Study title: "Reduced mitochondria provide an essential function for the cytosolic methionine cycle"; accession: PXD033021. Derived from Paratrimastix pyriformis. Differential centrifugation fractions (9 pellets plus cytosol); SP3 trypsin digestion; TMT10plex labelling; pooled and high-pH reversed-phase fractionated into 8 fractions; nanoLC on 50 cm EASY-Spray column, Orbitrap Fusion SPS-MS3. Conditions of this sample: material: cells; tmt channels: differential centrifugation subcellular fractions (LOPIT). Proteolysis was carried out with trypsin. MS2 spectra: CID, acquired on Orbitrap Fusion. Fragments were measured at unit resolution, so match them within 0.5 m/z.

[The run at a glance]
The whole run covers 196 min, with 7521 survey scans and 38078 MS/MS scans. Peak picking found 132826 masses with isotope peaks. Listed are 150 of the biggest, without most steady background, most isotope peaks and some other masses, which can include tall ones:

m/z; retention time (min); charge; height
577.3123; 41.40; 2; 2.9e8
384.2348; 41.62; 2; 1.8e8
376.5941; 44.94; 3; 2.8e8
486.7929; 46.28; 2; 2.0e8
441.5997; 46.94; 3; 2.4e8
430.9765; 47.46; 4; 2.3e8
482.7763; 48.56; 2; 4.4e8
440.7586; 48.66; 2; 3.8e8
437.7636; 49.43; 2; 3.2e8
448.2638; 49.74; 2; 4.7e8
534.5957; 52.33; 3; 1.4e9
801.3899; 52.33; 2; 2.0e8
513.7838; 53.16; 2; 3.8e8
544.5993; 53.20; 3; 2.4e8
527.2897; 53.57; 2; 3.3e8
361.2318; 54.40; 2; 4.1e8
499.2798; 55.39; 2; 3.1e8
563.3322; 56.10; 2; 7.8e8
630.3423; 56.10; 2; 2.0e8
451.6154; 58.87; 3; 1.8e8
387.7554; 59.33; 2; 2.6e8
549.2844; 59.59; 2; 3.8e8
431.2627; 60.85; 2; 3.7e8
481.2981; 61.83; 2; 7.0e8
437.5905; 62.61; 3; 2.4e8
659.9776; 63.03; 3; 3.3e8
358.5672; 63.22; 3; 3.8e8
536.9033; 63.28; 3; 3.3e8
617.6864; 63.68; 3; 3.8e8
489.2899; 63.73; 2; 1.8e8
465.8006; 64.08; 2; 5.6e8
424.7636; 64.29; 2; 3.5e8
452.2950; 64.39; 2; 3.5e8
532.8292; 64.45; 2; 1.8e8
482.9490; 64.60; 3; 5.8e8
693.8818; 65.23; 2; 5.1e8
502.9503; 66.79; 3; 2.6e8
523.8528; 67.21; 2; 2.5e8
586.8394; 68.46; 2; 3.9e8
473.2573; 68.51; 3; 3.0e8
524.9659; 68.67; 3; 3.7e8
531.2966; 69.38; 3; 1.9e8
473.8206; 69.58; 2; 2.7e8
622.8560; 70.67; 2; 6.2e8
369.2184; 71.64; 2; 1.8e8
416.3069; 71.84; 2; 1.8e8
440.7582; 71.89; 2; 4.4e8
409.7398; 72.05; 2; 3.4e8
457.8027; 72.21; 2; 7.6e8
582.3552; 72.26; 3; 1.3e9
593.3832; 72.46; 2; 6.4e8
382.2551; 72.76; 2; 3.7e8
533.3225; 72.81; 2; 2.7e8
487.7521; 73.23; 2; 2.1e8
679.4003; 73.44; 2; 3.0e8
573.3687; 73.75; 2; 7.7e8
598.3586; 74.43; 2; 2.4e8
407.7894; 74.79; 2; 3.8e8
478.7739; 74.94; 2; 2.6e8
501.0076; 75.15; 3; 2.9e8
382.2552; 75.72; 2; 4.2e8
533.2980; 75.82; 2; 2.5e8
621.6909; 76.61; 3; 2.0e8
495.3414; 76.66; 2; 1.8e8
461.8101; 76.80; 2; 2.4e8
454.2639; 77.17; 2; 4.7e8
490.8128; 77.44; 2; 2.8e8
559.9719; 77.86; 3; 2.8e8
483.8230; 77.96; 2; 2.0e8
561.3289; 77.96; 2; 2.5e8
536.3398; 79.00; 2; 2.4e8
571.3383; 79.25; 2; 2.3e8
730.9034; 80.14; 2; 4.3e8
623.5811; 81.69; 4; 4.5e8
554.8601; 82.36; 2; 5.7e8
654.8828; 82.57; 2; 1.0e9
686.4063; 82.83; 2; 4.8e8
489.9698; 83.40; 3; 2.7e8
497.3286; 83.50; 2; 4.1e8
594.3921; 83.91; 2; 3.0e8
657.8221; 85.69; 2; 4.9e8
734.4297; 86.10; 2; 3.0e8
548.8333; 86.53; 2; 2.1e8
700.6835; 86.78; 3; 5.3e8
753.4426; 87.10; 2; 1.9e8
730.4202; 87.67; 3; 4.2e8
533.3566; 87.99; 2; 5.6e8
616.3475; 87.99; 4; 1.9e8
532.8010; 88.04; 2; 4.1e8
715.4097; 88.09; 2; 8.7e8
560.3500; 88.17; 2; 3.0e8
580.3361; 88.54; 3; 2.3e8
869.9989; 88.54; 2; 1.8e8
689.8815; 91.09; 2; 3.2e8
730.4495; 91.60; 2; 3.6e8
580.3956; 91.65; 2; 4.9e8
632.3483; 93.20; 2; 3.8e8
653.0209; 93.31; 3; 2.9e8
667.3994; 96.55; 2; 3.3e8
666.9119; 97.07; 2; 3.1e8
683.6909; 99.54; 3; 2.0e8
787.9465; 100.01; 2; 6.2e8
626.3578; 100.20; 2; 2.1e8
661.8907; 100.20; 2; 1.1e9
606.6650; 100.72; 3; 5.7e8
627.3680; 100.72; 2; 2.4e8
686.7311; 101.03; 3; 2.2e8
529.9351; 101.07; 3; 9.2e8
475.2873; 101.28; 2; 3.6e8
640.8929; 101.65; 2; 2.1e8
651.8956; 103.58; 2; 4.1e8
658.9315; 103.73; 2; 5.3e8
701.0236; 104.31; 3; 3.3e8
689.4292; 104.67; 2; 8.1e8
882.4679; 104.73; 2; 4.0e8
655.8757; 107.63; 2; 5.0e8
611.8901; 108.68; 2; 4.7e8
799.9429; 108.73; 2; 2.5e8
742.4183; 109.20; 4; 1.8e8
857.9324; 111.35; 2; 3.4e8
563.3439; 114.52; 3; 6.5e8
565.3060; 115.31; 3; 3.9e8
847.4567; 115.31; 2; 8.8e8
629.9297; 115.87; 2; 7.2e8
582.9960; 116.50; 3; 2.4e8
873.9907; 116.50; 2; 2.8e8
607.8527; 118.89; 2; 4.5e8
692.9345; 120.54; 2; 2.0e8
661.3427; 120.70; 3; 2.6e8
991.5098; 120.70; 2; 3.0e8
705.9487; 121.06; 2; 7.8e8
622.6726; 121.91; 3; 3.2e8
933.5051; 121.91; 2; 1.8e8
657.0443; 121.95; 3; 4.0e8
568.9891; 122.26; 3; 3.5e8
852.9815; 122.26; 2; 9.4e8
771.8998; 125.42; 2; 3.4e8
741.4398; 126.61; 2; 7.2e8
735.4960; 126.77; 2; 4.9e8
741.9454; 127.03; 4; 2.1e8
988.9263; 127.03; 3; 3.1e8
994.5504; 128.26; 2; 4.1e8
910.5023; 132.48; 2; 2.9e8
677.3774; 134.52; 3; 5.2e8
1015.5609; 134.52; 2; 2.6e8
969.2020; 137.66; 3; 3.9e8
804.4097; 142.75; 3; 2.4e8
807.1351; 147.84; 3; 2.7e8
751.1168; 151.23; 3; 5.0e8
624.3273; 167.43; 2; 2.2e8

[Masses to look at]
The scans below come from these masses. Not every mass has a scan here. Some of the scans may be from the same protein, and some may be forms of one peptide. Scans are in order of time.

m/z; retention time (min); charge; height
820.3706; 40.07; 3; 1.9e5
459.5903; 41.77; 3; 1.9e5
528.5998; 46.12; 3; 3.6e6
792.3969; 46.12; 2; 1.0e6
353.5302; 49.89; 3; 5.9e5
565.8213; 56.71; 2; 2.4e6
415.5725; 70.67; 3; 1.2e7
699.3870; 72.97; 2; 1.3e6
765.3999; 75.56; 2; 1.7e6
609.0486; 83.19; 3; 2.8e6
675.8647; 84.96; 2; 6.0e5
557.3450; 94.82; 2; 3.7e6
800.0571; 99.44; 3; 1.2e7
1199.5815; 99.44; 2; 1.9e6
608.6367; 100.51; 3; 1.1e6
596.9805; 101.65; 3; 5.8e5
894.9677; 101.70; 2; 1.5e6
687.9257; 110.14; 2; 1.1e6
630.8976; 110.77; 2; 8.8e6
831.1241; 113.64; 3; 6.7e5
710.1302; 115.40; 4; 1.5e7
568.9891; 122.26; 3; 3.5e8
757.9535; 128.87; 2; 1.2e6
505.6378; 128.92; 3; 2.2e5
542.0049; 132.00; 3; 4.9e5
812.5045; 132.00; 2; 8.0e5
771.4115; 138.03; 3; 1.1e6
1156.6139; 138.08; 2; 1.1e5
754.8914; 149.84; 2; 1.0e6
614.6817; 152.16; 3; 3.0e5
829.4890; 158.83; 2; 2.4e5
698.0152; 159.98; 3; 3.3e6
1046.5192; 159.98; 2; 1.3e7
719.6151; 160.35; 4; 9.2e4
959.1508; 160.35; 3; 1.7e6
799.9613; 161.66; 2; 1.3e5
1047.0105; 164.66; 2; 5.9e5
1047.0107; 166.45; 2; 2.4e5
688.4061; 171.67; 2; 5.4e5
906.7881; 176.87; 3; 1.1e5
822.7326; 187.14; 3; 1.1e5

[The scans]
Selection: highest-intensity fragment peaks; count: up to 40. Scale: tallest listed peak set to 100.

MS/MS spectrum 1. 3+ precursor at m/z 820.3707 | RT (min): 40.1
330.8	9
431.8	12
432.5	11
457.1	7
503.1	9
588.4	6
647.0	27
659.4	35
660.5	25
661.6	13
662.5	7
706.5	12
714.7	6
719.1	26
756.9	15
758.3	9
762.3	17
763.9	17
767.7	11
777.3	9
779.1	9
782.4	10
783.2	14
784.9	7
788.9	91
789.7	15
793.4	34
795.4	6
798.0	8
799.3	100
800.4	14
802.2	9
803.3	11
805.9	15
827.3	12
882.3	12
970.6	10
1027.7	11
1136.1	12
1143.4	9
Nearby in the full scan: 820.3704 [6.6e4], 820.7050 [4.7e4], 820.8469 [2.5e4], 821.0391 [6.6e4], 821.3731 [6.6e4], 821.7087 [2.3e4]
Putative peptide: [+42.0106]-M[+15.9949]DTDSAQPTHPQDDSDK[+229.1629]QR (0.90)
Interpreted peaks: 330.8: y3++ +K[+229.1629]QR | 431.8: y5++ +SD | 659.4: y9++ | 827.3: y12++ +PTH | 1027.7: y16++ | 799.3: b14++ | 1143.4: b18++ | 588.4: y13-H2O+++ | 503.1: b4-H2O or b9++ | 719.1: y10-H2O++ or y17+++

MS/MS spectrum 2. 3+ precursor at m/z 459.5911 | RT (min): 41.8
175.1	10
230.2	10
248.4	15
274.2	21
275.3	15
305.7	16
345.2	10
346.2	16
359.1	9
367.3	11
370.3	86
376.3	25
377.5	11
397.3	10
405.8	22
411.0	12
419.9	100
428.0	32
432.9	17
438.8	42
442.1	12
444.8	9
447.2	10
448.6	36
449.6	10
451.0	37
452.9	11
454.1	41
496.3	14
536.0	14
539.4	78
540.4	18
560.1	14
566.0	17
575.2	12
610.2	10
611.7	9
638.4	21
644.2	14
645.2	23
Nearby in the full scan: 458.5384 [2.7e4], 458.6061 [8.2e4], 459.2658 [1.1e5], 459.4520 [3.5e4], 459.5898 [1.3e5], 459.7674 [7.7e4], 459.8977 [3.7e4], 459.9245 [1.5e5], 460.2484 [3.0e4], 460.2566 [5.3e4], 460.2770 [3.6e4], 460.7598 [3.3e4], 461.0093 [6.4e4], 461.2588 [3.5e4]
Putative peptide: [+229.1629]-EHNEVYK[+229.1629] (0.99)
Interpreted peaks: 376.3: y1 +K[+229.1629] | 539.4: y2 +Y | 638.4: y3 +V | 359.1: b1 +[+229.1629]-E | 496.3: b2 +H | 610.2: b3 +N | 305.7: b3++ | 370.3: b4++ +E | 419.9: b5++ +V | 540.4: y2 isotope

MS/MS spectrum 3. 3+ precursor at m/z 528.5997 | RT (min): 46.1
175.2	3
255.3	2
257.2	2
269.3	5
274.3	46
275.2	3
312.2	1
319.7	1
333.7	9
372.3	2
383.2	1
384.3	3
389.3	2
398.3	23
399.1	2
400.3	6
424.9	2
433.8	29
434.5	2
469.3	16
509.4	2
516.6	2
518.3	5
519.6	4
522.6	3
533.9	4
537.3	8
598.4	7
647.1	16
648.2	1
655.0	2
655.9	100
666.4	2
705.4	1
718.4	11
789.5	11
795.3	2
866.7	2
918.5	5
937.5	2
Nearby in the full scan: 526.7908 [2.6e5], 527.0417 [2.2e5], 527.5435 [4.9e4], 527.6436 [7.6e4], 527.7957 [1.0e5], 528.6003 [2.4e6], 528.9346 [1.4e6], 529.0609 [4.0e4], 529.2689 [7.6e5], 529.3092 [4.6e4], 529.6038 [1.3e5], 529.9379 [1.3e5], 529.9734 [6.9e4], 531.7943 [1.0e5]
Putative peptide: [+229.1629]-GIHEEAAEEDVR (0.99)
Interpreted peaks: 175.2: y1 +R | 274.3: y2 +V | 389.3: y3 +D | 518.3: y4 +E | 718.4: y6 +AE | 789.5: y7 +A | 918.5: y8 +E | 400.3: b2 +[+229.1629]-GI | 537.3: b3 +H | 269.3: b3++ | 666.4: b4 +E | 333.7: b4++ | 795.3: b5 +E | 398.3: b5++ | 433.8: b6++ +A | 469.3: b7++ +A | 533.9: b8++ +E | 598.4: b9++ +E | 655.9: b10++ +D | 647.1: b10-H2O++

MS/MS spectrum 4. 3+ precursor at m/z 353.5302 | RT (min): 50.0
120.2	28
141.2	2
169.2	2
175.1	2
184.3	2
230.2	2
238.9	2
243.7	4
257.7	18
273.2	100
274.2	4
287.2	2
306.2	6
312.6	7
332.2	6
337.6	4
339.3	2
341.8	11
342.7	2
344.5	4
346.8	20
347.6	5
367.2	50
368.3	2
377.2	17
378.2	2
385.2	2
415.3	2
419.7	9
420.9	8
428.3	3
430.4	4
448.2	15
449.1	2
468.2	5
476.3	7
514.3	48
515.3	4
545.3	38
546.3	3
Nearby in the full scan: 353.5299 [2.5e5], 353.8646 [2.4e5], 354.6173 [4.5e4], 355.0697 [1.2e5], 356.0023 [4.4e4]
Putative peptide: [+229.1629]-HFPAMAR (0.99)
Interpreted peaks: 175.1: y1 +R | 377.2: y3 +MA | 448.2: y4 +A | 545.3: y5 +P | 273.2: y5++ | 346.8: y6++ +F | 367.2: b1 +[+229.1629]-H | 514.3: b2 +F | 257.7: b2++ | 306.2: b3++ +P | 341.8: b4++ +A | 120.2: immonium F | 368.3: b1 isotope | 378.2: y3 isotope | 449.1: y4 isotope | 515.3: b2 isotope | 546.3: y5 isotope

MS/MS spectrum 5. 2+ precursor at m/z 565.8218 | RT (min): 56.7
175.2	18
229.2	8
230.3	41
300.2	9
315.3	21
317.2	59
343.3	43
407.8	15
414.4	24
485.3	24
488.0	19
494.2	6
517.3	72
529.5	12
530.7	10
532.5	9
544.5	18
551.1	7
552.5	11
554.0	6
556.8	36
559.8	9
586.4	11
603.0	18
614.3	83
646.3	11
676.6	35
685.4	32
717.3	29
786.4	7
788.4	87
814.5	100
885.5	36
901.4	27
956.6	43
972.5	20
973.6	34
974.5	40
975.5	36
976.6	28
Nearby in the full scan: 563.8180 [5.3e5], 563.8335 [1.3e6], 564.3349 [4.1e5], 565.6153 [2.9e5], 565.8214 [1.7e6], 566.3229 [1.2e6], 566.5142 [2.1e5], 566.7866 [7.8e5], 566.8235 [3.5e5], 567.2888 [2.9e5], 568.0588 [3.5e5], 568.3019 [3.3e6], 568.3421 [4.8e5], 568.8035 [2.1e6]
Putative peptide: [+229.1629]-LAAEAEAAR (0.99)
Interpreted peaks: 175.2: y1 +R | 317.2: y3 +AA | 517.3: y5 +AE | 646.3: y6 +E | 717.3: y7 +A | 788.4: y8 +A | 343.3: b1 +[+229.1629]-L | 414.4: b2 +A | 485.3: b3 +A | 614.3: b4 +E | 685.4: b5 +A | 814.5: b6 +E | 885.5: b7 +A | 956.6: b8 +A | 229.2: y2-NH3 | 300.2: y3-NH3 | 315.3: a1 | 586.4: a4 | 786.4: a6 | 556.8: precursor-H2O++

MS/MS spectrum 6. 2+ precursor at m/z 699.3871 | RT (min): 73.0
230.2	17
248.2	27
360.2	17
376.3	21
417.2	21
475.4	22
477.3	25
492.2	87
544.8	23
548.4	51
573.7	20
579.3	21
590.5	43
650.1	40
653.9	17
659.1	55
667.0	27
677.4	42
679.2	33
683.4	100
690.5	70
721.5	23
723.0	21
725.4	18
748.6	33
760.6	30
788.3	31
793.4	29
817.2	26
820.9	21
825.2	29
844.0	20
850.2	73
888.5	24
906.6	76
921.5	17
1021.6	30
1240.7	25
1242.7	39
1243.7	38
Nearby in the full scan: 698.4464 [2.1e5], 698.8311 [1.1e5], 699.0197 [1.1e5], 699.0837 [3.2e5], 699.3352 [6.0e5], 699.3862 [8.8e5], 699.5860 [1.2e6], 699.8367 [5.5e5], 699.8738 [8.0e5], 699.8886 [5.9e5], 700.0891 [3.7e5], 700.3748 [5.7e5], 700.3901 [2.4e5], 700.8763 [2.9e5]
Putative peptide: [+229.1629]-FDSAAEATK[+229.1629] (0.99)
Interpreted peaks: 376.3: y1 +K[+229.1629] | 477.3: y2 +T | 548.4: y3 +A | 677.4: y4 +E | 748.6: y5 +A | 906.6: y7 +SA | 1021.6: y8 +D | 492.2: b2 +[+229.1629]-FD | 579.3: b3 +S | 721.5: b5 +AA | 850.2: b6 +E | 921.5: b7 +A | 888.5: y7-H2O | 690.5: precursor-H2O++

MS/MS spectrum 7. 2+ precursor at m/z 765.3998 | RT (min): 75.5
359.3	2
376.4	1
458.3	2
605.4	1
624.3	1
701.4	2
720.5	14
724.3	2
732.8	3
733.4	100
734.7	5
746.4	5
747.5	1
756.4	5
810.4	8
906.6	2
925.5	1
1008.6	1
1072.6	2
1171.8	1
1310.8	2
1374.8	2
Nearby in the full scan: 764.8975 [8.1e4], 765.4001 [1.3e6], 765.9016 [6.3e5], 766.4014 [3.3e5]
Putative peptide: [+229.1629]-EVFDGEM[+15.9949]TK[+229.1629] (0.99)
Interpreted peaks: 810.4: y5 | 458.3: b2 +[+229.1629]-EV | 605.4: b3 +F | 720.5: b4 +D | 906.6: b6 +GE | 756.4: precursor-H2O++

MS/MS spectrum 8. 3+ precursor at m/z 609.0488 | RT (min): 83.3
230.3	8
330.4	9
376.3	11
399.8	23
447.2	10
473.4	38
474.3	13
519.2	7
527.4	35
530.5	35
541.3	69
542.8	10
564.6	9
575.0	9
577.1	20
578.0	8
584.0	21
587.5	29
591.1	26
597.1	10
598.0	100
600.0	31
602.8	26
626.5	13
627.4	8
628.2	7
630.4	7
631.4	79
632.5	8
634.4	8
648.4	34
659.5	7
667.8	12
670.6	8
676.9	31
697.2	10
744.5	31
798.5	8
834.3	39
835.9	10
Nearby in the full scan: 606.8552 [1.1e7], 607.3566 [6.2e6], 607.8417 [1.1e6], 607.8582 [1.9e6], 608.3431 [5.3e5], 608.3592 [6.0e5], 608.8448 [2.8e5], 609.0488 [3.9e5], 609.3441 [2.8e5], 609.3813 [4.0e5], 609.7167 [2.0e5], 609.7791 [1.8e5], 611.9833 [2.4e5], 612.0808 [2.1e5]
Putative peptide: [+229.1629]-K[+229.1629]PNPWITGPK[+229.1629] (0.99)
Interpreted peaks: 376.3: y1 +K[+229.1629] | 473.4: y2 +P | 530.5: y3 +G | 631.4: y4 +T | 744.5: y5 +I | 587.5: b1 +[+229.1629]-K[+229.1629] | 798.5: b3 +PN | 399.8: b3++ | 541.3: b5++ +PW | 598.0: b6++ +I | 648.4: b7++ +T | 676.9: b8++ +G | 474.3: y2 isotope | 632.5: y4 isotope

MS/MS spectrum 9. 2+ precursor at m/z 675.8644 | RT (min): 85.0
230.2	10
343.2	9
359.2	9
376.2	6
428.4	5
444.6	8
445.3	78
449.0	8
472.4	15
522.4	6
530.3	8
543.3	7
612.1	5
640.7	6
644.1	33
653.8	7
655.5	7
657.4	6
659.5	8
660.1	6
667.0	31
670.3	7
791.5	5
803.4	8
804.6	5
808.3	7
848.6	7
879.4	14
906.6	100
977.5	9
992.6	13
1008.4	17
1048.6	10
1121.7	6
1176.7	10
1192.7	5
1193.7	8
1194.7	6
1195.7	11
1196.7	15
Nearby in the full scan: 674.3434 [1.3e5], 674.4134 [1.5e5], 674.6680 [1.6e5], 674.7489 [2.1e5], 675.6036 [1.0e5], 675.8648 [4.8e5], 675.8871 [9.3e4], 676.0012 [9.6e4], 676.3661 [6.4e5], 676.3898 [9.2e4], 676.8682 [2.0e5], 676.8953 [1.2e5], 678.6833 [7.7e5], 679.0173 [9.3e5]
Putative peptide: [+229.1629]-LEATFDAAQR (0.99)
Interpreted peaks: 445.3: y4 | 808.3: y7 +TFD | 879.4: y8 +A | 1008.4: y9 +E | 343.2: b1 +[+229.1629]-L | 472.4: b2 +E | 644.1: b4 +AT | 906.6: b6 +FD | 977.5: b7 +A | 1048.6: b8 +A | 1176.7: b9 +Q | 428.4: y4-NH3 | 667.0: precursor-H2O++

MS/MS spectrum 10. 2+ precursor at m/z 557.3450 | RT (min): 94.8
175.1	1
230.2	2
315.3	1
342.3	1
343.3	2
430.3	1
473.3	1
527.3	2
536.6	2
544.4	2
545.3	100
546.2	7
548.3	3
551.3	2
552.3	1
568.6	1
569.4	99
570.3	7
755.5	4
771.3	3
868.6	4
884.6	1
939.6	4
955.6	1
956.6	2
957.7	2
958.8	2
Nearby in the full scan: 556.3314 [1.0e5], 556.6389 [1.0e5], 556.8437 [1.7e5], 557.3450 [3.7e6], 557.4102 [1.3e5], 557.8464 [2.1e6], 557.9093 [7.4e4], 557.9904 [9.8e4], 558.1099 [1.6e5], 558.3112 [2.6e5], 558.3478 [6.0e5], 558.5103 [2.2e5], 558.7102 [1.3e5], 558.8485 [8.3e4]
Putative peptide: [+229.1629]-ISELVPAR (0.70); else [+229.1629]-RSAPAARR (0.10); else another sequence or form (0.20)
The fragments do not clearly separate these candidates.
Interpreted peaks under the best match: 175.1: y1 +R | 868.6: b6 | 939.6: b7 +A | 548.3: precursor-H2O++

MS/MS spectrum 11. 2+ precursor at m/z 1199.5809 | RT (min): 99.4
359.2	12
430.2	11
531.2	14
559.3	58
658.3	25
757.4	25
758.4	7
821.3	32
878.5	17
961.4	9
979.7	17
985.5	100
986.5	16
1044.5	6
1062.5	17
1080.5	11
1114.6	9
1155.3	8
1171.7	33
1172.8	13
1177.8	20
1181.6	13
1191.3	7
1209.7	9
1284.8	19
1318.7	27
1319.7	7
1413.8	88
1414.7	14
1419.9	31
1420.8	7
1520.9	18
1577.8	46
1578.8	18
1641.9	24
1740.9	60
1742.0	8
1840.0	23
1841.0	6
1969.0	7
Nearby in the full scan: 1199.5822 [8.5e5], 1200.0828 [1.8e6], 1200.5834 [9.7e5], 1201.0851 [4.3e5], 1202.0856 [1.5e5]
Putative peptide: [+229.1629]-EAEVYGTTFGEPMPTGQQAR (0.99)
Interpreted peaks: 757.4: y7 | 985.5: y9 +PM | 1114.6: y10 +E | 1171.7: y11 +G | 1318.7: y12 +F | 1419.9: y13 +T | 1520.9: y14 +T | 1577.8: y15 +G | 1740.9: y16 +Y | 1969.0: y18 +EV | 359.2: b1 +[+229.1629]-E | 430.2: b2 +A | 658.3: b4 +EV | 821.3: b5 +Y | 878.5: b6 +G | 979.7: b7 +T | 1080.5: b8 +T | 1284.8: b10 +FG | 1413.8: b11 +E | 1641.9: b13 +PM | 961.4: b7-H2O | 1062.5: b8-H2O | 1209.7: b9-H2O | 531.2: a3 | 559.3: b3 or y5 | 1840.0: y17 or b15 | 758.4: y7 isotope | 986.5: y9 isotope | 1172.8: y11 isotope | 1319.7: y12 isotope | 1414.7: b11 isotope | 1420.8: y13 isotope | 1578.8: y15 isotope | 1742.0: y16 isotope

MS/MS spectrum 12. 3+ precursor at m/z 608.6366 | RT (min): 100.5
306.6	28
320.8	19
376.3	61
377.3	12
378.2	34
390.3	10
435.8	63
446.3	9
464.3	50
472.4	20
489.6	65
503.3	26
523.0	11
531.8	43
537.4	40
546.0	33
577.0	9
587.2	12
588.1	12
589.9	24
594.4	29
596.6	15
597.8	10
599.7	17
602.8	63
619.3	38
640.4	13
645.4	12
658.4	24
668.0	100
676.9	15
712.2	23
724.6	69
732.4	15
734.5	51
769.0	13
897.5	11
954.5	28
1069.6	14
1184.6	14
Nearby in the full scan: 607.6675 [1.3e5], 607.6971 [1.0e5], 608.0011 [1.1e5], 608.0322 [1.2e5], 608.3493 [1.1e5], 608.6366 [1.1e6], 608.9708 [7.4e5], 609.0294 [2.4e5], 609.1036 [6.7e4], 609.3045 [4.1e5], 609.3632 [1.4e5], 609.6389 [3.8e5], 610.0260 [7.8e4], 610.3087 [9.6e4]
Putative peptide: [+229.1629]-C[+57.0215]LHDN[+0.9840]GYDFAIIR (0.99)
Interpreted peaks: 472.4: y4 | 619.3: y5 +F | 734.5: y6 +D | 897.5: y7 +Y | 954.5: y8 +G | 1069.6: y9 +N[+0.9840] | 1184.6: y10 +D | 390.3: b1 +[+229.1629]-C[+57.0215] | 503.3: b2 +L | 640.4: b3 +H | 320.8: b3++ | 378.2: b4++ +D | 435.8: b5++ +N[+0.9840] | 464.3: b6++ +G | 546.0: b7++ +Y | 676.9: b9++ +DF | 712.2: b10++ +A | 769.0: b11++ +I | 594.4: b8-H2O++ | 668.0: b9-H2O++ | 602.8: precursor-H2O+++

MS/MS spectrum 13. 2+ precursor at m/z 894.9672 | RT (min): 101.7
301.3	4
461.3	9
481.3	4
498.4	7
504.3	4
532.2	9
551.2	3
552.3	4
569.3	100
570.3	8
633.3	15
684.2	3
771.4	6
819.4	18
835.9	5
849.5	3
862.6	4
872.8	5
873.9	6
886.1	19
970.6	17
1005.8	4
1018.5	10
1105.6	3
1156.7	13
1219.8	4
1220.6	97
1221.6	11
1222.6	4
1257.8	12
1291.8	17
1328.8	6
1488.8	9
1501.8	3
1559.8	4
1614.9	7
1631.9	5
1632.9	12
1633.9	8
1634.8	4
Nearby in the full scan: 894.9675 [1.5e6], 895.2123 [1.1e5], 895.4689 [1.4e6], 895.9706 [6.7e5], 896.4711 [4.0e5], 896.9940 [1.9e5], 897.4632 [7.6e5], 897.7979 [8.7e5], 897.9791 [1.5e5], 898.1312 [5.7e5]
Putative peptide: [+229.1629]-AC[+57.0215]ATWAQSDAPLLR (0.99)
Interpreted peaks: 498.4: y4 | 569.3: y5 +A | 684.2: y6 +D | 771.4: y7 +S | 970.6: y9 +AQ | 1156.7: y10 +W | 1257.8: y11 +T | 1328.8: y12 +A | 1488.8: y13 +C[+57.0215] | 301.3: b1 +[+229.1629]-A | 461.3: b2 +C[+57.0215] | 532.2: b3 +A | 633.3: b4 +T | 819.4: b5 +W | 1018.5: b7 +AQ | 1105.6: b8 +S | 1220.6: b9 +D | 1291.8: b10 +A | 1501.8: b12 +PL | 1614.9: b13 +L | 481.3: y4-NH3 | 552.3: y5-NH3 | 504.3: a3 | 862.6: a6 | 886.1: precursor-H2O++ | 570.3: y5 isotope | 1221.6: b9 isotope

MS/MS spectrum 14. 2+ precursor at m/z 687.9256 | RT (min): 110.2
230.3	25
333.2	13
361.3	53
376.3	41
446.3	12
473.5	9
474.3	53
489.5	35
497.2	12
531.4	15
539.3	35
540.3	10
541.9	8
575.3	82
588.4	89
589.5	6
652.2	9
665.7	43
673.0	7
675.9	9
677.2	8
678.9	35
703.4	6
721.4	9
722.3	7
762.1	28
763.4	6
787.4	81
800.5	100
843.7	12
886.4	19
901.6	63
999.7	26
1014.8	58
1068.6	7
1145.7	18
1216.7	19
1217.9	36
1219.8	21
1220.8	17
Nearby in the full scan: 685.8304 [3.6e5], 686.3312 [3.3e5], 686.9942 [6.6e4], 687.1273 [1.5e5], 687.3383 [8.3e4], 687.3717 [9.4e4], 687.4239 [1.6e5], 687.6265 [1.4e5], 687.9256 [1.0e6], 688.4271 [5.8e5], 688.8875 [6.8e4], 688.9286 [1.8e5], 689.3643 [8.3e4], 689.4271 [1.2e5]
Putative peptide: no reliable match

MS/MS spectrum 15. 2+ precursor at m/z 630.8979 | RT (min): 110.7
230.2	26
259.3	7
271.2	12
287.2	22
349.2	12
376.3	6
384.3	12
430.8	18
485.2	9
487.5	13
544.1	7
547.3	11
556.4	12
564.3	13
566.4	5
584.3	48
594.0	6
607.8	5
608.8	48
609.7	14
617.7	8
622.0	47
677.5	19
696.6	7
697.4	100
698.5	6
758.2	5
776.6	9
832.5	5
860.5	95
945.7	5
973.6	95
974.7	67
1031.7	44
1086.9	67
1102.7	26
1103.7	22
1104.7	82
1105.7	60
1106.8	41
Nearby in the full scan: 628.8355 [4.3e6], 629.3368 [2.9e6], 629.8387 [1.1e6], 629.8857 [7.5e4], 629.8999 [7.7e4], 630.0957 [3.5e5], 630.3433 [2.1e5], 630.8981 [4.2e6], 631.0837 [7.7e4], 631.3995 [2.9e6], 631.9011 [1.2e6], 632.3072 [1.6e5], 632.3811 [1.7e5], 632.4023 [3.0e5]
Putative peptide: [+229.1629]-GPTVIYLIR (0.99)
Interpreted peaks: 564.3: y4 | 677.5: y5 +I | 776.6: y6 +V | 287.2: b1 +[+229.1629]-G | 384.3: b2 +P | 485.2: b3 +T | 584.3: b4 +V | 697.4: b5 +I | 860.5: b6 +Y | 973.6: b7 +L | 271.2: y2-NH3 | 547.3: y4-NH3 | 566.4: b4-H2O | 259.3: a1 | 556.4: a4 | 832.5: a6 | 945.7: a7 | 622.0: precursor-H2O++ | 698.5: b5 isotope

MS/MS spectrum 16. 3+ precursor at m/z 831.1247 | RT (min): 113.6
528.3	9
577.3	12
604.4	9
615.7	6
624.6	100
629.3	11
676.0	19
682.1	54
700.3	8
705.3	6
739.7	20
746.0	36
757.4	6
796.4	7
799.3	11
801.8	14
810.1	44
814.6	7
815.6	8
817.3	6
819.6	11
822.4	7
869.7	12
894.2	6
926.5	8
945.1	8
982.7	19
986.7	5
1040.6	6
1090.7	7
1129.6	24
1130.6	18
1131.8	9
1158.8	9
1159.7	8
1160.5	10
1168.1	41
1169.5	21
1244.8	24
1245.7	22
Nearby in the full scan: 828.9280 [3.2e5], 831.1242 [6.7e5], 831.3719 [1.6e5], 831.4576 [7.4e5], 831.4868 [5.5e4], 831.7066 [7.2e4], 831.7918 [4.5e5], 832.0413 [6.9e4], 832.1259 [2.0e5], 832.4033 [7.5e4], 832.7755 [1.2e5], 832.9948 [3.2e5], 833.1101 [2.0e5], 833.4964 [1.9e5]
Putative peptide: [+42.0106]-VDRDLLFLDDK[+229.1629]GQQGGSK[+229.1629] (0.99)
Interpreted peaks: 577.3: y4 | 705.3: y5 +Q | 624.6: y8++ +K[+229.1629]GQ | 682.1: y9++ +D | 739.7: y10++ +D | 796.4: y11++ +L | 869.7: y12++ +F | 926.5: y13++ +L | 982.7: y14++ +L | 746.0: y16+++ +RD | 528.3: b4 | 1129.6: b9 | 1244.8: b10 +D | 801.8: b11++ +K[+229.1629] | 894.2: b13++ +GQ | 986.7: b15++ +QG | 815.6: y6-H2O | 1130.6: b9 isotope | 1245.7: b10 isotope

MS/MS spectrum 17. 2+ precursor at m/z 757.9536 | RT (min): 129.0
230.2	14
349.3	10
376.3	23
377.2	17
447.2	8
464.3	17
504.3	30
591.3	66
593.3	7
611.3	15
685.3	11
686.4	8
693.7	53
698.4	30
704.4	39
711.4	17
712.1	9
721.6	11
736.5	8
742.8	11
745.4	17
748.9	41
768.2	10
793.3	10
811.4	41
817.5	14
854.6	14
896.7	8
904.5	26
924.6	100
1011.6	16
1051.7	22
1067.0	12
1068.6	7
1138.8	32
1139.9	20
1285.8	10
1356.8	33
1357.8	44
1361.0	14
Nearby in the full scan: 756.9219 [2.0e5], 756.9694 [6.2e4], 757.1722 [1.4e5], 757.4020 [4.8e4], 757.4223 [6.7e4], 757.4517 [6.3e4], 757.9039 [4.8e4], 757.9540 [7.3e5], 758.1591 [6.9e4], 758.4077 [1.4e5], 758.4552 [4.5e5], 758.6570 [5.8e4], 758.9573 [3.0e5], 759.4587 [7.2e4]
Putative peptide: [+229.1629]-FSFSLISGAK[+229.1629] (0.99)
Interpreted peaks: 376.3: y1 +K[+229.1629] | 447.2: y2 +A | 504.3: y3 +G | 591.3: y4 +S | 704.4: y5 +I | 817.5: y6 +L | 904.5: y7 +S | 1051.7: y8 +F | 1138.8: y9 +S | 377.2: b1 +[+229.1629]-F | 464.3: b2 +S | 611.3: b3 +F | 698.4: b4 +S | 811.4: b5 +L | 924.6: b6 +I | 1011.6: b7 +S | 1068.6: b8 +G | 593.3: b3-H2O | 349.3: a1 | 748.9: precursor-H2O++ | 1139.9: y9 isotope

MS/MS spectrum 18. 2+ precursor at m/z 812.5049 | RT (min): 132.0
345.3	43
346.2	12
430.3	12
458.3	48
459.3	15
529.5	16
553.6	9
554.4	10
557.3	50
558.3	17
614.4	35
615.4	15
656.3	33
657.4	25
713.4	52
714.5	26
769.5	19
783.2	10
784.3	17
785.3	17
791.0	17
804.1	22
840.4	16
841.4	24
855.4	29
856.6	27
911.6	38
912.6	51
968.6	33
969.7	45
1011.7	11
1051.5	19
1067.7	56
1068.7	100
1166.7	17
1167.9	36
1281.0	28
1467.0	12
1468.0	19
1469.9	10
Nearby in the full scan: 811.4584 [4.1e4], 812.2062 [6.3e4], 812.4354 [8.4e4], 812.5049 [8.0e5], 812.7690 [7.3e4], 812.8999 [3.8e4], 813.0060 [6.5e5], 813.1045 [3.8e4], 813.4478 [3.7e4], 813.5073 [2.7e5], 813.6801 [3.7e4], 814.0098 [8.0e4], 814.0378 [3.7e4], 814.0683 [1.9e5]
Putative peptide: [+229.1629]-DLVGVAALPVTAIR (0.99)
Interpreted peaks: 656.3: y6 | 769.5: y7 +L | 840.4: y8 +A | 911.6: y9 +A | 1067.7: y11 +GV | 1166.7: y12 +V | 345.3: b1 +[+229.1629]-D | 458.3: b2 +L | 557.3: b3 +V | 614.4: b4 +G | 713.4: b5 +V | 855.4: b7 +AA | 968.6: b8 +L | 430.3: a2 | 459.3: b2 isotope | 558.3: b3 isotope | 615.4: b4 isotope | 714.5: b5 isotope

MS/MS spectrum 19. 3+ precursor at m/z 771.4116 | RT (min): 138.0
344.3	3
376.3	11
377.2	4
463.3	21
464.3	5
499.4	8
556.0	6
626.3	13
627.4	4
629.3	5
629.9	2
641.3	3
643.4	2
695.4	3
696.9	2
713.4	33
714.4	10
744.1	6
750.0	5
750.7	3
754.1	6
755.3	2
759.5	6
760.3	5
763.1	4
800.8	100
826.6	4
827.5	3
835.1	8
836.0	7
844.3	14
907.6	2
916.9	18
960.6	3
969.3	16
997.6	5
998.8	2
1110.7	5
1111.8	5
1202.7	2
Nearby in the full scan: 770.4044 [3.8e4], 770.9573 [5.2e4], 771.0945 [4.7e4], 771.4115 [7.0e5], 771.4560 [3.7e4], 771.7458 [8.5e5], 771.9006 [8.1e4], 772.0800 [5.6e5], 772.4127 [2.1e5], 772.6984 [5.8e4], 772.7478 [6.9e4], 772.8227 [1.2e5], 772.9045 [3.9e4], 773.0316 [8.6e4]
Putative peptide: [+229.1629]-NPAEINEIFDNISYSK[+229.1629] (0.99)
Interpreted peaks: 376.3: y1 +K[+229.1629] | 463.3: y2 +S | 626.3: y3 +Y | 713.4: y4 +S | 826.6: y5 +I | 1202.7: y8 +FDN | 344.3: b1 +[+229.1629]-N | 641.3: b4 +PAE | 997.6: b7 +INE | 499.4: b7++ | 1110.7: b8 +I | 556.0: b8++ | 629.3: b9++ +F | 744.1: b11++ +DN | 800.8: b12++ +I | 844.3: b13++ +S | 969.3: b15++ +YS | 695.4: y4-H2O | 835.1: b13-H2O++ | 916.9: b14-H2O++ or b14-NH3++ | 377.2: y1 isotope | 464.3: y2 isotope | 627.4: y3 isotope | 714.4: y4 isotope | 998.8: b7 isotope

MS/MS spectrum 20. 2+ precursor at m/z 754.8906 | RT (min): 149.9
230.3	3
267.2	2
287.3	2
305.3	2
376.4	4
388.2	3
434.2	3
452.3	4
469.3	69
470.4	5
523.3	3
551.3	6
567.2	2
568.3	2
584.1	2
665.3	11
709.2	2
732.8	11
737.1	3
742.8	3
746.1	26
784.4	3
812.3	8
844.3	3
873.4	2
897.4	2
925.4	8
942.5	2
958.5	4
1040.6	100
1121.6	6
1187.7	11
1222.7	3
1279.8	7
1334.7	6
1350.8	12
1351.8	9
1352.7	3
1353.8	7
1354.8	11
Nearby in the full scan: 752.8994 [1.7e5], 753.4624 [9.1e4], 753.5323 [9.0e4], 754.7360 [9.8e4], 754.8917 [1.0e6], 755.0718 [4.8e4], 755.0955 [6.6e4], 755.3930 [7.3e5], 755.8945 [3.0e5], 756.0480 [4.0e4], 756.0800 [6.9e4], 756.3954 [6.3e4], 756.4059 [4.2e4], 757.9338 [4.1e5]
Putative peptide: [+229.1629]-GTYNFLDFFR (0.99)
Interpreted peaks: 469.3: y3 +FFR | 584.1: y4 +D | 844.3: y6 +FL | 958.5: y7 +N | 1121.6: y8 +Y | 1222.7: y9 +T | 287.3: b1 +[+229.1629]-G | 388.2: b2 +T | 551.3: b3 +Y | 665.3: b4 +N | 812.3: b5 +F | 925.4: b6 +L | 1040.6: b7 +D | 1187.7: b8 +F | 1334.7: b9 +F | 305.3: y2-NH3 | 452.3: y3-NH3 | 567.2: y4-NH3 | 523.3: a3 | 784.4: a5 | 746.1: precursor-H2O++ | 470.4: y3 isotope

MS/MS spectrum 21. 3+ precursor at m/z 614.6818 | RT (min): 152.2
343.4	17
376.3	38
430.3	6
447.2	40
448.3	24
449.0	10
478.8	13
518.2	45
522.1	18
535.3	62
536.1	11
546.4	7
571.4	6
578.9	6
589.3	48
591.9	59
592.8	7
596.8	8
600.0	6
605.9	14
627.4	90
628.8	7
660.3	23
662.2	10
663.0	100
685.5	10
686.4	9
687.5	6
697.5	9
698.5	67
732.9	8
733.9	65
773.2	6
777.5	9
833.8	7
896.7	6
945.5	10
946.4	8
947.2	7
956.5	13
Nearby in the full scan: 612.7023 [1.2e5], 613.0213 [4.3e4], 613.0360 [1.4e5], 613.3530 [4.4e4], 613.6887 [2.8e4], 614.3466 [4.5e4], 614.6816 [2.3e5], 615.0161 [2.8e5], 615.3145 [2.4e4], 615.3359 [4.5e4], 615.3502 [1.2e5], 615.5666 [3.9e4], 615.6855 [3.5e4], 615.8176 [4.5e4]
Putative peptide: [+229.1629]-LEAQVADLLAAAANSR (0.99)
Interpreted peaks: 376.3: y3 +NSR | 447.2: y4 +A | 518.2: y5 +A | 589.3: y6 +A | 660.3: y7 +A | 343.4: b1 +[+229.1629]-L | 956.5: b7 | 478.8: b7++ | 535.3: b8++ +L | 591.9: b9++ +L | 627.4: b10++ +A | 663.0: b11++ +A | 698.5: b12++ +A | 733.9: b13++ +A | 430.3: y4-NH3 | 571.4: y6-H2O

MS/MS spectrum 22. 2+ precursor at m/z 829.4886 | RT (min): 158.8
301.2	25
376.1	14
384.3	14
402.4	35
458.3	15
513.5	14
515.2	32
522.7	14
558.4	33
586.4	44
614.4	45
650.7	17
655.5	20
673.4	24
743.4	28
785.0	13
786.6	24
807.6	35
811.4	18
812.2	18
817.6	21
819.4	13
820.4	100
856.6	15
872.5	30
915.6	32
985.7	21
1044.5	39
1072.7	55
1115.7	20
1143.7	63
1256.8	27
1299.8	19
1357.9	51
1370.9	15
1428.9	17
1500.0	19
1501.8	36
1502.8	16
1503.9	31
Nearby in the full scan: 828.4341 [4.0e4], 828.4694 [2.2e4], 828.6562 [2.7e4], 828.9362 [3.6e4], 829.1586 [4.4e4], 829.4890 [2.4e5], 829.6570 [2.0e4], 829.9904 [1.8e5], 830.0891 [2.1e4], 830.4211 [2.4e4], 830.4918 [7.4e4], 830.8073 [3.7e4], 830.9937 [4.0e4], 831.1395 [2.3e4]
Putative peptide: [+229.1629]-ATIASLEEALAALR (0.99)
Interpreted peaks: 614.4: y6 | 743.4: y7 +E | 872.5: y8 +E | 985.7: y9 +L | 1072.7: y10 +S | 1143.7: y11 +A | 1256.8: y12 +I | 1357.9: y13 +T | 301.2: b1 +[+229.1629]-A | 402.4: b2 +T | 515.2: b3 +I | 586.4: b4 +A | 673.4: b5 +S | 786.6: b6 +L | 915.6: b7 +E | 1044.5: b8 +E | 1115.7: b9 +A | 1299.8: b11 +LA | 1370.9: b12 +A | 384.3: b2-H2O | 655.5: b5-H2O | 820.4: precursor-H2O++

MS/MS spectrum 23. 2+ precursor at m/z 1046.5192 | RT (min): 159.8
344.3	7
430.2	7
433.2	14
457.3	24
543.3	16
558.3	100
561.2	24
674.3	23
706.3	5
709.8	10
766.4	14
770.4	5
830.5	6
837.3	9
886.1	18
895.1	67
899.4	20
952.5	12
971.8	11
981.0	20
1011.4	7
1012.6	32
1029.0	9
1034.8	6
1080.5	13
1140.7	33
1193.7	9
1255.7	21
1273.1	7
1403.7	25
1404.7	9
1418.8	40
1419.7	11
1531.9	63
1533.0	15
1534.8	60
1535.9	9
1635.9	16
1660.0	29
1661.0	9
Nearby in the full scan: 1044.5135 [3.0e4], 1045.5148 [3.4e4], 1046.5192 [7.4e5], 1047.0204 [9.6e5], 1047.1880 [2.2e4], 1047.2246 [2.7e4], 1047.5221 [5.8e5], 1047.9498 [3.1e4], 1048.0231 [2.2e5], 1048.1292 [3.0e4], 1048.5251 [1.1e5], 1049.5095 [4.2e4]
Putative peptide: [+229.1629]-NLTPDEIQDYLQEGDI (0.99)
Interpreted peaks: 433.2: y4 | 561.2: y5 +Q | 674.3: y6 +L | 837.3: y7 +Y | 952.5: y8 +D | 1080.5: y9 +Q | 1193.7: y10 +I | 1534.8: y13 +PDE | 1635.9: y14 +T | 344.3: b1 +[+229.1629]-N | 457.3: b2 +L | 558.3: b3 +T | 770.4: b5 +PD | 899.4: b6 +E | 1012.6: b7 +I | 1140.7: b8 +Q | 1255.7: b9 +D | 1418.8: b10 +Y | 1531.9: b11 +L | 1660.0: b12 +Q | 543.3: y5-H2O | 1419.7: b10 isotope | 1533.0: b11 isotope | 1535.9: y13 isotope | 1661.0: b12 isotope

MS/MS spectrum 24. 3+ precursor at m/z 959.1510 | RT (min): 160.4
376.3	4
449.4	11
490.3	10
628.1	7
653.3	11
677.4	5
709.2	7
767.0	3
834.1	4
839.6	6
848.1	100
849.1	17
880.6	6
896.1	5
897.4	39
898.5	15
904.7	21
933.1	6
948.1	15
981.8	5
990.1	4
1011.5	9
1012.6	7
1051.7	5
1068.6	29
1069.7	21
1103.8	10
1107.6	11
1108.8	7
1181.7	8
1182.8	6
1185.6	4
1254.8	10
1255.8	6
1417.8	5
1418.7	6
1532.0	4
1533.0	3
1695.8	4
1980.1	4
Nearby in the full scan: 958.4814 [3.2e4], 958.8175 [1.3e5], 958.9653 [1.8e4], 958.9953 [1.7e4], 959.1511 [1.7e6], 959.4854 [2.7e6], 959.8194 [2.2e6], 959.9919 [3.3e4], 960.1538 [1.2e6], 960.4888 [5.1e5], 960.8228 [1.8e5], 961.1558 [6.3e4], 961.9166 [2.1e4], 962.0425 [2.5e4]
Putative peptide: [+229.1629]-YNGIDDSLFYNYIGNPFYNK[+229.1629] (0.99)
Interpreted peaks: 376.3: y1 +K[+229.1629] | 490.3: y2 +N | 653.3: y3 +Y | 897.4: y5 +PF | 449.4: y5++ | 1011.5: y6 +N | 1068.6: y7 +G | 1181.7: y8 +I | 677.4: b4 | 1107.6: b8 | 1254.8: b9 +F | 1417.8: b10 +Y | 848.1: b12++ +NY | 904.7: b13++ +I | 990.1: b15++ +GN | 880.6: y5-NH3 | 898.5: y5 isotope | 1012.6: y6 isotope | 1069.7: y7 isotope | 1108.8: b8 isotope | 1182.8: y8 isotope | 1255.8: b9 isotope

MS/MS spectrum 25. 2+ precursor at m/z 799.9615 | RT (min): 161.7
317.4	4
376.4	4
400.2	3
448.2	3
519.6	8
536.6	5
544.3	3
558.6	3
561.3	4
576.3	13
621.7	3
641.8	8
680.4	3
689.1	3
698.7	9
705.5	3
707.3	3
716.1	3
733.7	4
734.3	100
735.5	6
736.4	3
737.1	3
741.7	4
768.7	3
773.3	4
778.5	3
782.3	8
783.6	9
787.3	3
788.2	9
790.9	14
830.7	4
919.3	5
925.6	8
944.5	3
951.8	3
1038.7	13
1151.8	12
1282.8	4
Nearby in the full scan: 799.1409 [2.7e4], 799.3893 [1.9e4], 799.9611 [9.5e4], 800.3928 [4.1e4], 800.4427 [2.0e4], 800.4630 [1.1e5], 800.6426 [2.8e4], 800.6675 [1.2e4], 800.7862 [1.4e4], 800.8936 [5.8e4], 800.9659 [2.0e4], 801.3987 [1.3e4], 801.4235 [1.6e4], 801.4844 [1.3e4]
Putative peptide: [+229.1629]-AQQGPTLLLMNAL (0.90)
Interpreted peaks: 317.4: y3 +NAL | 448.2: y4 +M | 561.3: y5 +L | 925.6: b7 | 1038.7: b8 +L | 1151.8: b9 +L | 1282.8: b10 +M | 544.3: y5-NH3 | 790.9: precursor-H2O++

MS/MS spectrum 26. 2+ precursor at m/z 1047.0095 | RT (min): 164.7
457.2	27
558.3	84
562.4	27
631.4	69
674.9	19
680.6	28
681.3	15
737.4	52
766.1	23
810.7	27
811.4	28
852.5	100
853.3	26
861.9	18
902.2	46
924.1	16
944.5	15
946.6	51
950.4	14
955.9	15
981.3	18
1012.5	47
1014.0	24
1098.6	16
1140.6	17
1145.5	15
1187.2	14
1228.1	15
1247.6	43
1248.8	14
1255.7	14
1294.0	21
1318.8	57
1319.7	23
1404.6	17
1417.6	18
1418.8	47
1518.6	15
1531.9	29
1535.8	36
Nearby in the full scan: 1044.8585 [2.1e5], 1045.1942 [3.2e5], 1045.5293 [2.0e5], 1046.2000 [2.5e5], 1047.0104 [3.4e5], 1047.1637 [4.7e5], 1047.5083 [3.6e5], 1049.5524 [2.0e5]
Relative to scan 23, this peptide measures about 0.98 Da heavier. Shared peaks include that scan's b2, b3, b7, b8, b9, b10 and b11.
Putative peptide: [+229.1629]-NLTPDEIQDYLQ[+0.9840]EGDI (0.80); else another sequence or form (0.20)
Interpreted peaks: 562.4: y5 | 1535.8: y13 | 457.2: b2 +[+229.1629]-NL | 558.3: b3 +T | 1012.5: b7 | 1140.6: b8 +Q | 1255.7: b9 +D | 1418.8: b10 +Y | 1531.9: b11 +L | 1518.6: y13-NH3

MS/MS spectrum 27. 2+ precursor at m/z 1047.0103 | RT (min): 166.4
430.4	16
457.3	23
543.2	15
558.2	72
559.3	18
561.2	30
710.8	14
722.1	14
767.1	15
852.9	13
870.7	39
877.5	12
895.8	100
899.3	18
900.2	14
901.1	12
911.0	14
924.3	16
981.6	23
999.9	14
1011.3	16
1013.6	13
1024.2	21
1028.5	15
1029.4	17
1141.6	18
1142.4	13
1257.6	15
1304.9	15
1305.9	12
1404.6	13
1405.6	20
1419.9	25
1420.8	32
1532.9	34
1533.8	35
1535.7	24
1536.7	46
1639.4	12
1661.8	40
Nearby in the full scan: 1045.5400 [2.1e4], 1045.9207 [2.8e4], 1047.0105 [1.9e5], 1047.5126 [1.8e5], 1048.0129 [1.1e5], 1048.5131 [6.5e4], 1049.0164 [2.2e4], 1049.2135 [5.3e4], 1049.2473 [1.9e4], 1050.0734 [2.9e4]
Putative peptide: [+229.1629]-NLTPDEIQ[+0.9840]DYLQEGDI (0.45); else [+229.1629]-N[+0.9840]LTPDEIQDYLQEGDI (0.10); else another sequence or form (0.45)
Too few site-determining ions to place the modification firmly.
Interpreted peaks under the best match: 561.2: y5 | 1535.7: y13 | 457.3: b2 +[+229.1629]-NL | 558.2: b3 +T | 899.3: b6 +PDE | 1141.6: b8 +IQ[+0.9840] | 1419.9: b10 +DY | 1532.9: b11 +L | 543.2: y5-H2O | 559.3: b3 isotope | 1533.8: b11 isotope

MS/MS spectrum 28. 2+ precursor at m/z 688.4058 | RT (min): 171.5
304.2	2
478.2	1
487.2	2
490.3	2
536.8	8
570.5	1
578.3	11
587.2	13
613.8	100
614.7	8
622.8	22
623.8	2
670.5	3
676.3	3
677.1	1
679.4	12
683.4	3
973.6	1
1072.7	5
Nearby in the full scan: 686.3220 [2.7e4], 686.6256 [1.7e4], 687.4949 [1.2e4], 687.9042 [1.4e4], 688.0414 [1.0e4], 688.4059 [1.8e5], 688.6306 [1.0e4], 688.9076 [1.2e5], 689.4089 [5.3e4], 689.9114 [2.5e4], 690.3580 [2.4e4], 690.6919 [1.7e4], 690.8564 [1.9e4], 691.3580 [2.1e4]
Putative peptide: none found

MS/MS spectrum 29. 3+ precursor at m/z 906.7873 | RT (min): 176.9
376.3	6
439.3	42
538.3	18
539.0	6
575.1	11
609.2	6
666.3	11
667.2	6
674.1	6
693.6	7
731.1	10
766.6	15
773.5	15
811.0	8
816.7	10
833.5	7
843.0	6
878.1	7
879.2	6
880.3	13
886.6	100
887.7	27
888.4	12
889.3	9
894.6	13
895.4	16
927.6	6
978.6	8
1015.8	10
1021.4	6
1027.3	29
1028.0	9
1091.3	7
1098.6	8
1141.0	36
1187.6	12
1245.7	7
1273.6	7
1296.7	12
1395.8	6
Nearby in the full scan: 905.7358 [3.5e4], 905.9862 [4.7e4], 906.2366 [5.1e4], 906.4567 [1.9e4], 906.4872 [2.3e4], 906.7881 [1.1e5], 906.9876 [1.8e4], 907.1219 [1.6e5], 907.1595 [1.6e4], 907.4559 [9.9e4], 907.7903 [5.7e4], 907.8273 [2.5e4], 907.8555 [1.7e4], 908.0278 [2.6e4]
Putative peptide: [+229.1629]-MDLLAIPDFSAGAMENFGAVTYR (0.99)
Interpreted peaks: 439.3: y3 +TYR | 538.3: y4 +V | 666.3: y6 +GA | 927.6: y8 +NF | 1187.6: y10 +ME | 811.0: y15++ | 773.5: b5 | 886.6: b6 +I | 1098.6: b8 +PD | 1245.7: b9 +F | 731.1: b12++ +SAG | 766.6: b13++ +A | 1027.3: b17++ | 1091.3: b19++ +GA | 1141.0: b20++ +V | 693.6: b11-H2O++ | 887.7: b6 isotope

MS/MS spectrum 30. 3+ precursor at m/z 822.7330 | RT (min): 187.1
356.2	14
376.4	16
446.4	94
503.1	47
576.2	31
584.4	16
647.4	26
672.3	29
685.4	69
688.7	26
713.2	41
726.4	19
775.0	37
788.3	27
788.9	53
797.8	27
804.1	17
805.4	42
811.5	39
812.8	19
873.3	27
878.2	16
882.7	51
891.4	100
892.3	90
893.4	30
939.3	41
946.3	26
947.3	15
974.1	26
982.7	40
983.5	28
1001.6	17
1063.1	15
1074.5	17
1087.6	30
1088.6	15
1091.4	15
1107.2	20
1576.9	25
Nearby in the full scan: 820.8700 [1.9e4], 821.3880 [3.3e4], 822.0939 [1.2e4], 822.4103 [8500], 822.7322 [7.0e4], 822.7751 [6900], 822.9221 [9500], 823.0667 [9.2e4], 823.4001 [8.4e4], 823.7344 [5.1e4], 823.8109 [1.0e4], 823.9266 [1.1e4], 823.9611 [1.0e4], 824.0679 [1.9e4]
Putative peptide: [+42.0106]-AELFSLDC[+57.0215]LC[+57.0215]QPVPFAGSSLGR (0.90)
Interpreted peaks: 576.2: y6 | 647.4: y7 +A | 891.4: y9 +PF | 446.4: y9++ | 1087.6: y11 +PV | 688.7: y13++ +C[+57.0215]Q | 882.7: y16++ +DC[+57.0215]L | 939.3: y17++ +L | 982.7: y18++ +S | 356.2: b3 +[+42.0106]-AEL | 503.1: b4 +F | 1091.4: b9 | 788.3: b13++ | 946.3: b16++ +PFA | 685.4: b6-H2O | 873.3: y9-H2O or y16-H2O++ | 1088.6: y11 isotope

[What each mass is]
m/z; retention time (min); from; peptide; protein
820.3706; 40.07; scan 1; [+42.0106]-M[+15.9949]DTDSAQPTHPQDDSDK[+229.1629]QR; Uncharacterized protein (A0ABQ8UC45)
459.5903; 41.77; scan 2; [+229.1629]-EHNEVYK[+229.1629]; LUC7 related protein (A0ABQ8UQB8)
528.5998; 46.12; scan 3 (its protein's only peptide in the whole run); [+229.1629]-GIHEEAAEEDVR; RNA-binding protein Y14 (A0ABQ8UN98) (rests on one peptide)
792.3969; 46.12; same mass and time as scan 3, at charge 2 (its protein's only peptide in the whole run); [+229.1629]-GIHEEAAEEDVR; RNA-binding protein Y14 (A0ABQ8UN98) (rests on one peptide)
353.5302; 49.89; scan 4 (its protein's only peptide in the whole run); [+229.1629]-HFPAMAR; Uncharacterized protein (A0ABQ8UZC0) (rests on one peptide)
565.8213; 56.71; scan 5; [+229.1629]-LAAEAEAAR; Signal recognition particle-docking protein FtsY (A0ABQ8UGN3)
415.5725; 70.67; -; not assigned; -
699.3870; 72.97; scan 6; [+229.1629]-FDSAAEATK[+229.1629]; peptidylprolyl isomerase (A0ABQ8UDE8)
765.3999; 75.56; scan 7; [+229.1629]-EVFDGEM[+15.9949]TK[+229.1629]; Proteasome subunit alpha type (A0ABQ8UUW4)
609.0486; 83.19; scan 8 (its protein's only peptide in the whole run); [+229.1629]-K[+229.1629]PNPWITGPK[+229.1629]; G protein gamma domain-containing protein (A0ABQ8UIW3) (rests on one peptide)
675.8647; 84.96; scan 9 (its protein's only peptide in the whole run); [+229.1629]-LEATFDAAQR; Wbp11/ELF5/Saf1 N-terminal domain-containing protein (A0ABQ8UFK1) (rests on one peptide)
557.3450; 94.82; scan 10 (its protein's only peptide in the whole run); [+229.1629]-ISELVPAR (uncertain); CUB domain-containing protein (A0ABQ8UPA6), if the peptide is right (rests on one peptide)
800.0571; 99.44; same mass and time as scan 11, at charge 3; [+229.1629]-EAEVYGTTFGEPMPTGQQAR; Proteasome subunit alpha type (A0ABQ8UUW4)
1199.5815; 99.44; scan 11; [+229.1629]-EAEVYGTTFGEPMPTGQQAR; Proteasome subunit alpha type (A0ABQ8UUW4)
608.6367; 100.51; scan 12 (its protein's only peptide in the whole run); [+229.1629]-C[+57.0215]LHDN[+0.9840]GYDFAIIR; Glycoside hydrolase family 25 protein (A0ABQ8UC13) (rests on one peptide)
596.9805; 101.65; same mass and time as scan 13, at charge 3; [+229.1629]-AC[+57.0215]ATWAQSDAPLLR; Aminopeptidase (A0ABQ8UIX4)
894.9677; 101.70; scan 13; [+229.1629]-AC[+57.0215]ATWAQSDAPLLR; Aminopeptidase (A0ABQ8UIX4)
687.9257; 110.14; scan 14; not assigned; -
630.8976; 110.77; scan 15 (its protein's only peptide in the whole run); [+229.1629]-GPTVIYLIR; Histidine phosphatase family protein (A0ABQ8UPT9) (rests on one peptide)
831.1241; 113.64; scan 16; [+42.0106]-VDRDLLFLDDK[+229.1629]GQQGGSK[+229.1629]; peptidylprolyl isomerase (A0ABQ8UDE8)
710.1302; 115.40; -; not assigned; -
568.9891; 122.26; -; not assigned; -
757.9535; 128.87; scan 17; [+229.1629]-FSFSLISGAK[+229.1629]; Phosphoinositide phospholipase C (A0ABQ8UP53)
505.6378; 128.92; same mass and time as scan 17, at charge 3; [+229.1629]-FSFSLISGAK[+229.1629]; Phosphoinositide phospholipase C (A0ABQ8UP53)
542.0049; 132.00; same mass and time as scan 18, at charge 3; [+229.1629]-DLVGVAALPVTAIR; Phosphoinositide phospholipase C (A0ABQ8UP53)
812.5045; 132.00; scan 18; [+229.1629]-DLVGVAALPVTAIR; Phosphoinositide phospholipase C (A0ABQ8UP53)
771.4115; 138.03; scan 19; [+229.1629]-NPAEINEIFDNISYSK[+229.1629]; Aminopeptidase (A0ABQ8UIX4)
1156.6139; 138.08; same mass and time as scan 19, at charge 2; [+229.1629]-NPAEINEIFDNISYSK[+229.1629]; Aminopeptidase (A0ABQ8UIX4)
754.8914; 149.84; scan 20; [+229.1629]-GTYNFLDFFR; Uncharacterized protein (A0ABQ8UC45)
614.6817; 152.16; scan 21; [+229.1629]-LEAQVADLLAAAANSR; Signal recognition particle-docking protein FtsY (A0ABQ8UGN3)
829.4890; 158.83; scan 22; [+229.1629]-ATIASLEEALAALR; Signal recognition particle-docking protein FtsY (A0ABQ8UGN3)
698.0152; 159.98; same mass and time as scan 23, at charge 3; [+229.1629]-NLTPDEIQDYLQEGDI; Proteasome subunit alpha type (A0ABQ8UUW4)
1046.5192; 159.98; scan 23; [+229.1629]-NLTPDEIQDYLQEGDI; Proteasome subunit alpha type (A0ABQ8UUW4)
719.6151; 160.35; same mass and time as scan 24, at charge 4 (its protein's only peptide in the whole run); [+229.1629]-YNGIDDSLFYNYIGNPFYNK[+229.1629]; CDP-alcohol phosphatidyltransferase (A0ABQ8V1H3) (rests on one peptide)
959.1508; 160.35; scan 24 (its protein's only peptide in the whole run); [+229.1629]-YNGIDDSLFYNYIGNPFYNK[+229.1629]; CDP-alcohol phosphatidyltransferase (A0ABQ8V1H3) (rests on one peptide)
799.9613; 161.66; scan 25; [+229.1629]-AQQGPTLLLMNAL; Aminopeptidase (A0ABQ8UIX4)
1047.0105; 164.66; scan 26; [+229.1629]-NLTPDEIQDYLQ[+0.9840]EGDI (uncertain); Proteasome subunit alpha type (A0ABQ8UUW4), if the peptide is right
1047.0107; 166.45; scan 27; [+229.1629]-NLTPDEIQ[+0.9840]DYLQEGDI (only a guess); Proteasome subunit alpha type (A0ABQ8UUW4), if the peptide is right
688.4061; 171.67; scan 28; not assigned; -
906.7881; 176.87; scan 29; [+229.1629]-MDLLAIPDFSAGAMENFGAVTYR; Aminopeptidase (A0ABQ8UIX4)
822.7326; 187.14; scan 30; [+42.0106]-AELFSLDC[+57.0215]LC[+57.0215]QPVPFAGSSLGR; Uncharacterized protein (A0ABQ8UUS4)

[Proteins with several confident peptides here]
- Scans 1 and 20: 2 peptides of Uncharacterized protein (PAPYR_9609, A0ABQ8UC45). These scans cover residues 1-19 and 158-167 of its 305 residues.
- Scans 5, 21 and 22: 3 peptides of Signal recognition particle-docking protein FtsY (PAPYR_7225, A0ABQ8UGN3). These scans cover residues 168-176, 402-417 and 444-457 of its 689 residues.
- Scans 6 and 16: 2 peptides of peptidylprolyl isomerase (PAPYR_10369, A0ABQ8UDE8). These scans cover residues 2-19 and 152-160 of its 331 residues.
- Scans 7, 11 and 23: 3 peptides of Proteasome subunit alpha type (PAPYR_948, A0ABQ8UUW4). These scans cover residues 93-112, 198-206 and 222-237 of its 237 residues. Scans 26 and 27 may belong here too.
- Scans 13, 19, 25 and 29: 4 peptides of Aminopeptidase (PAPYR_6119, A0ABQ8UIX4). These scans cover residues 284-306, 403-418, 725-737 and 942-955 of its 973 residues.
- Scans 17 and 18: 2 peptides of Phosphoinositide phospholipase C (PAPYR_2816, A0ABQ8UP53). These scans cover residues 103-112 and 763-776 of its 805 residues.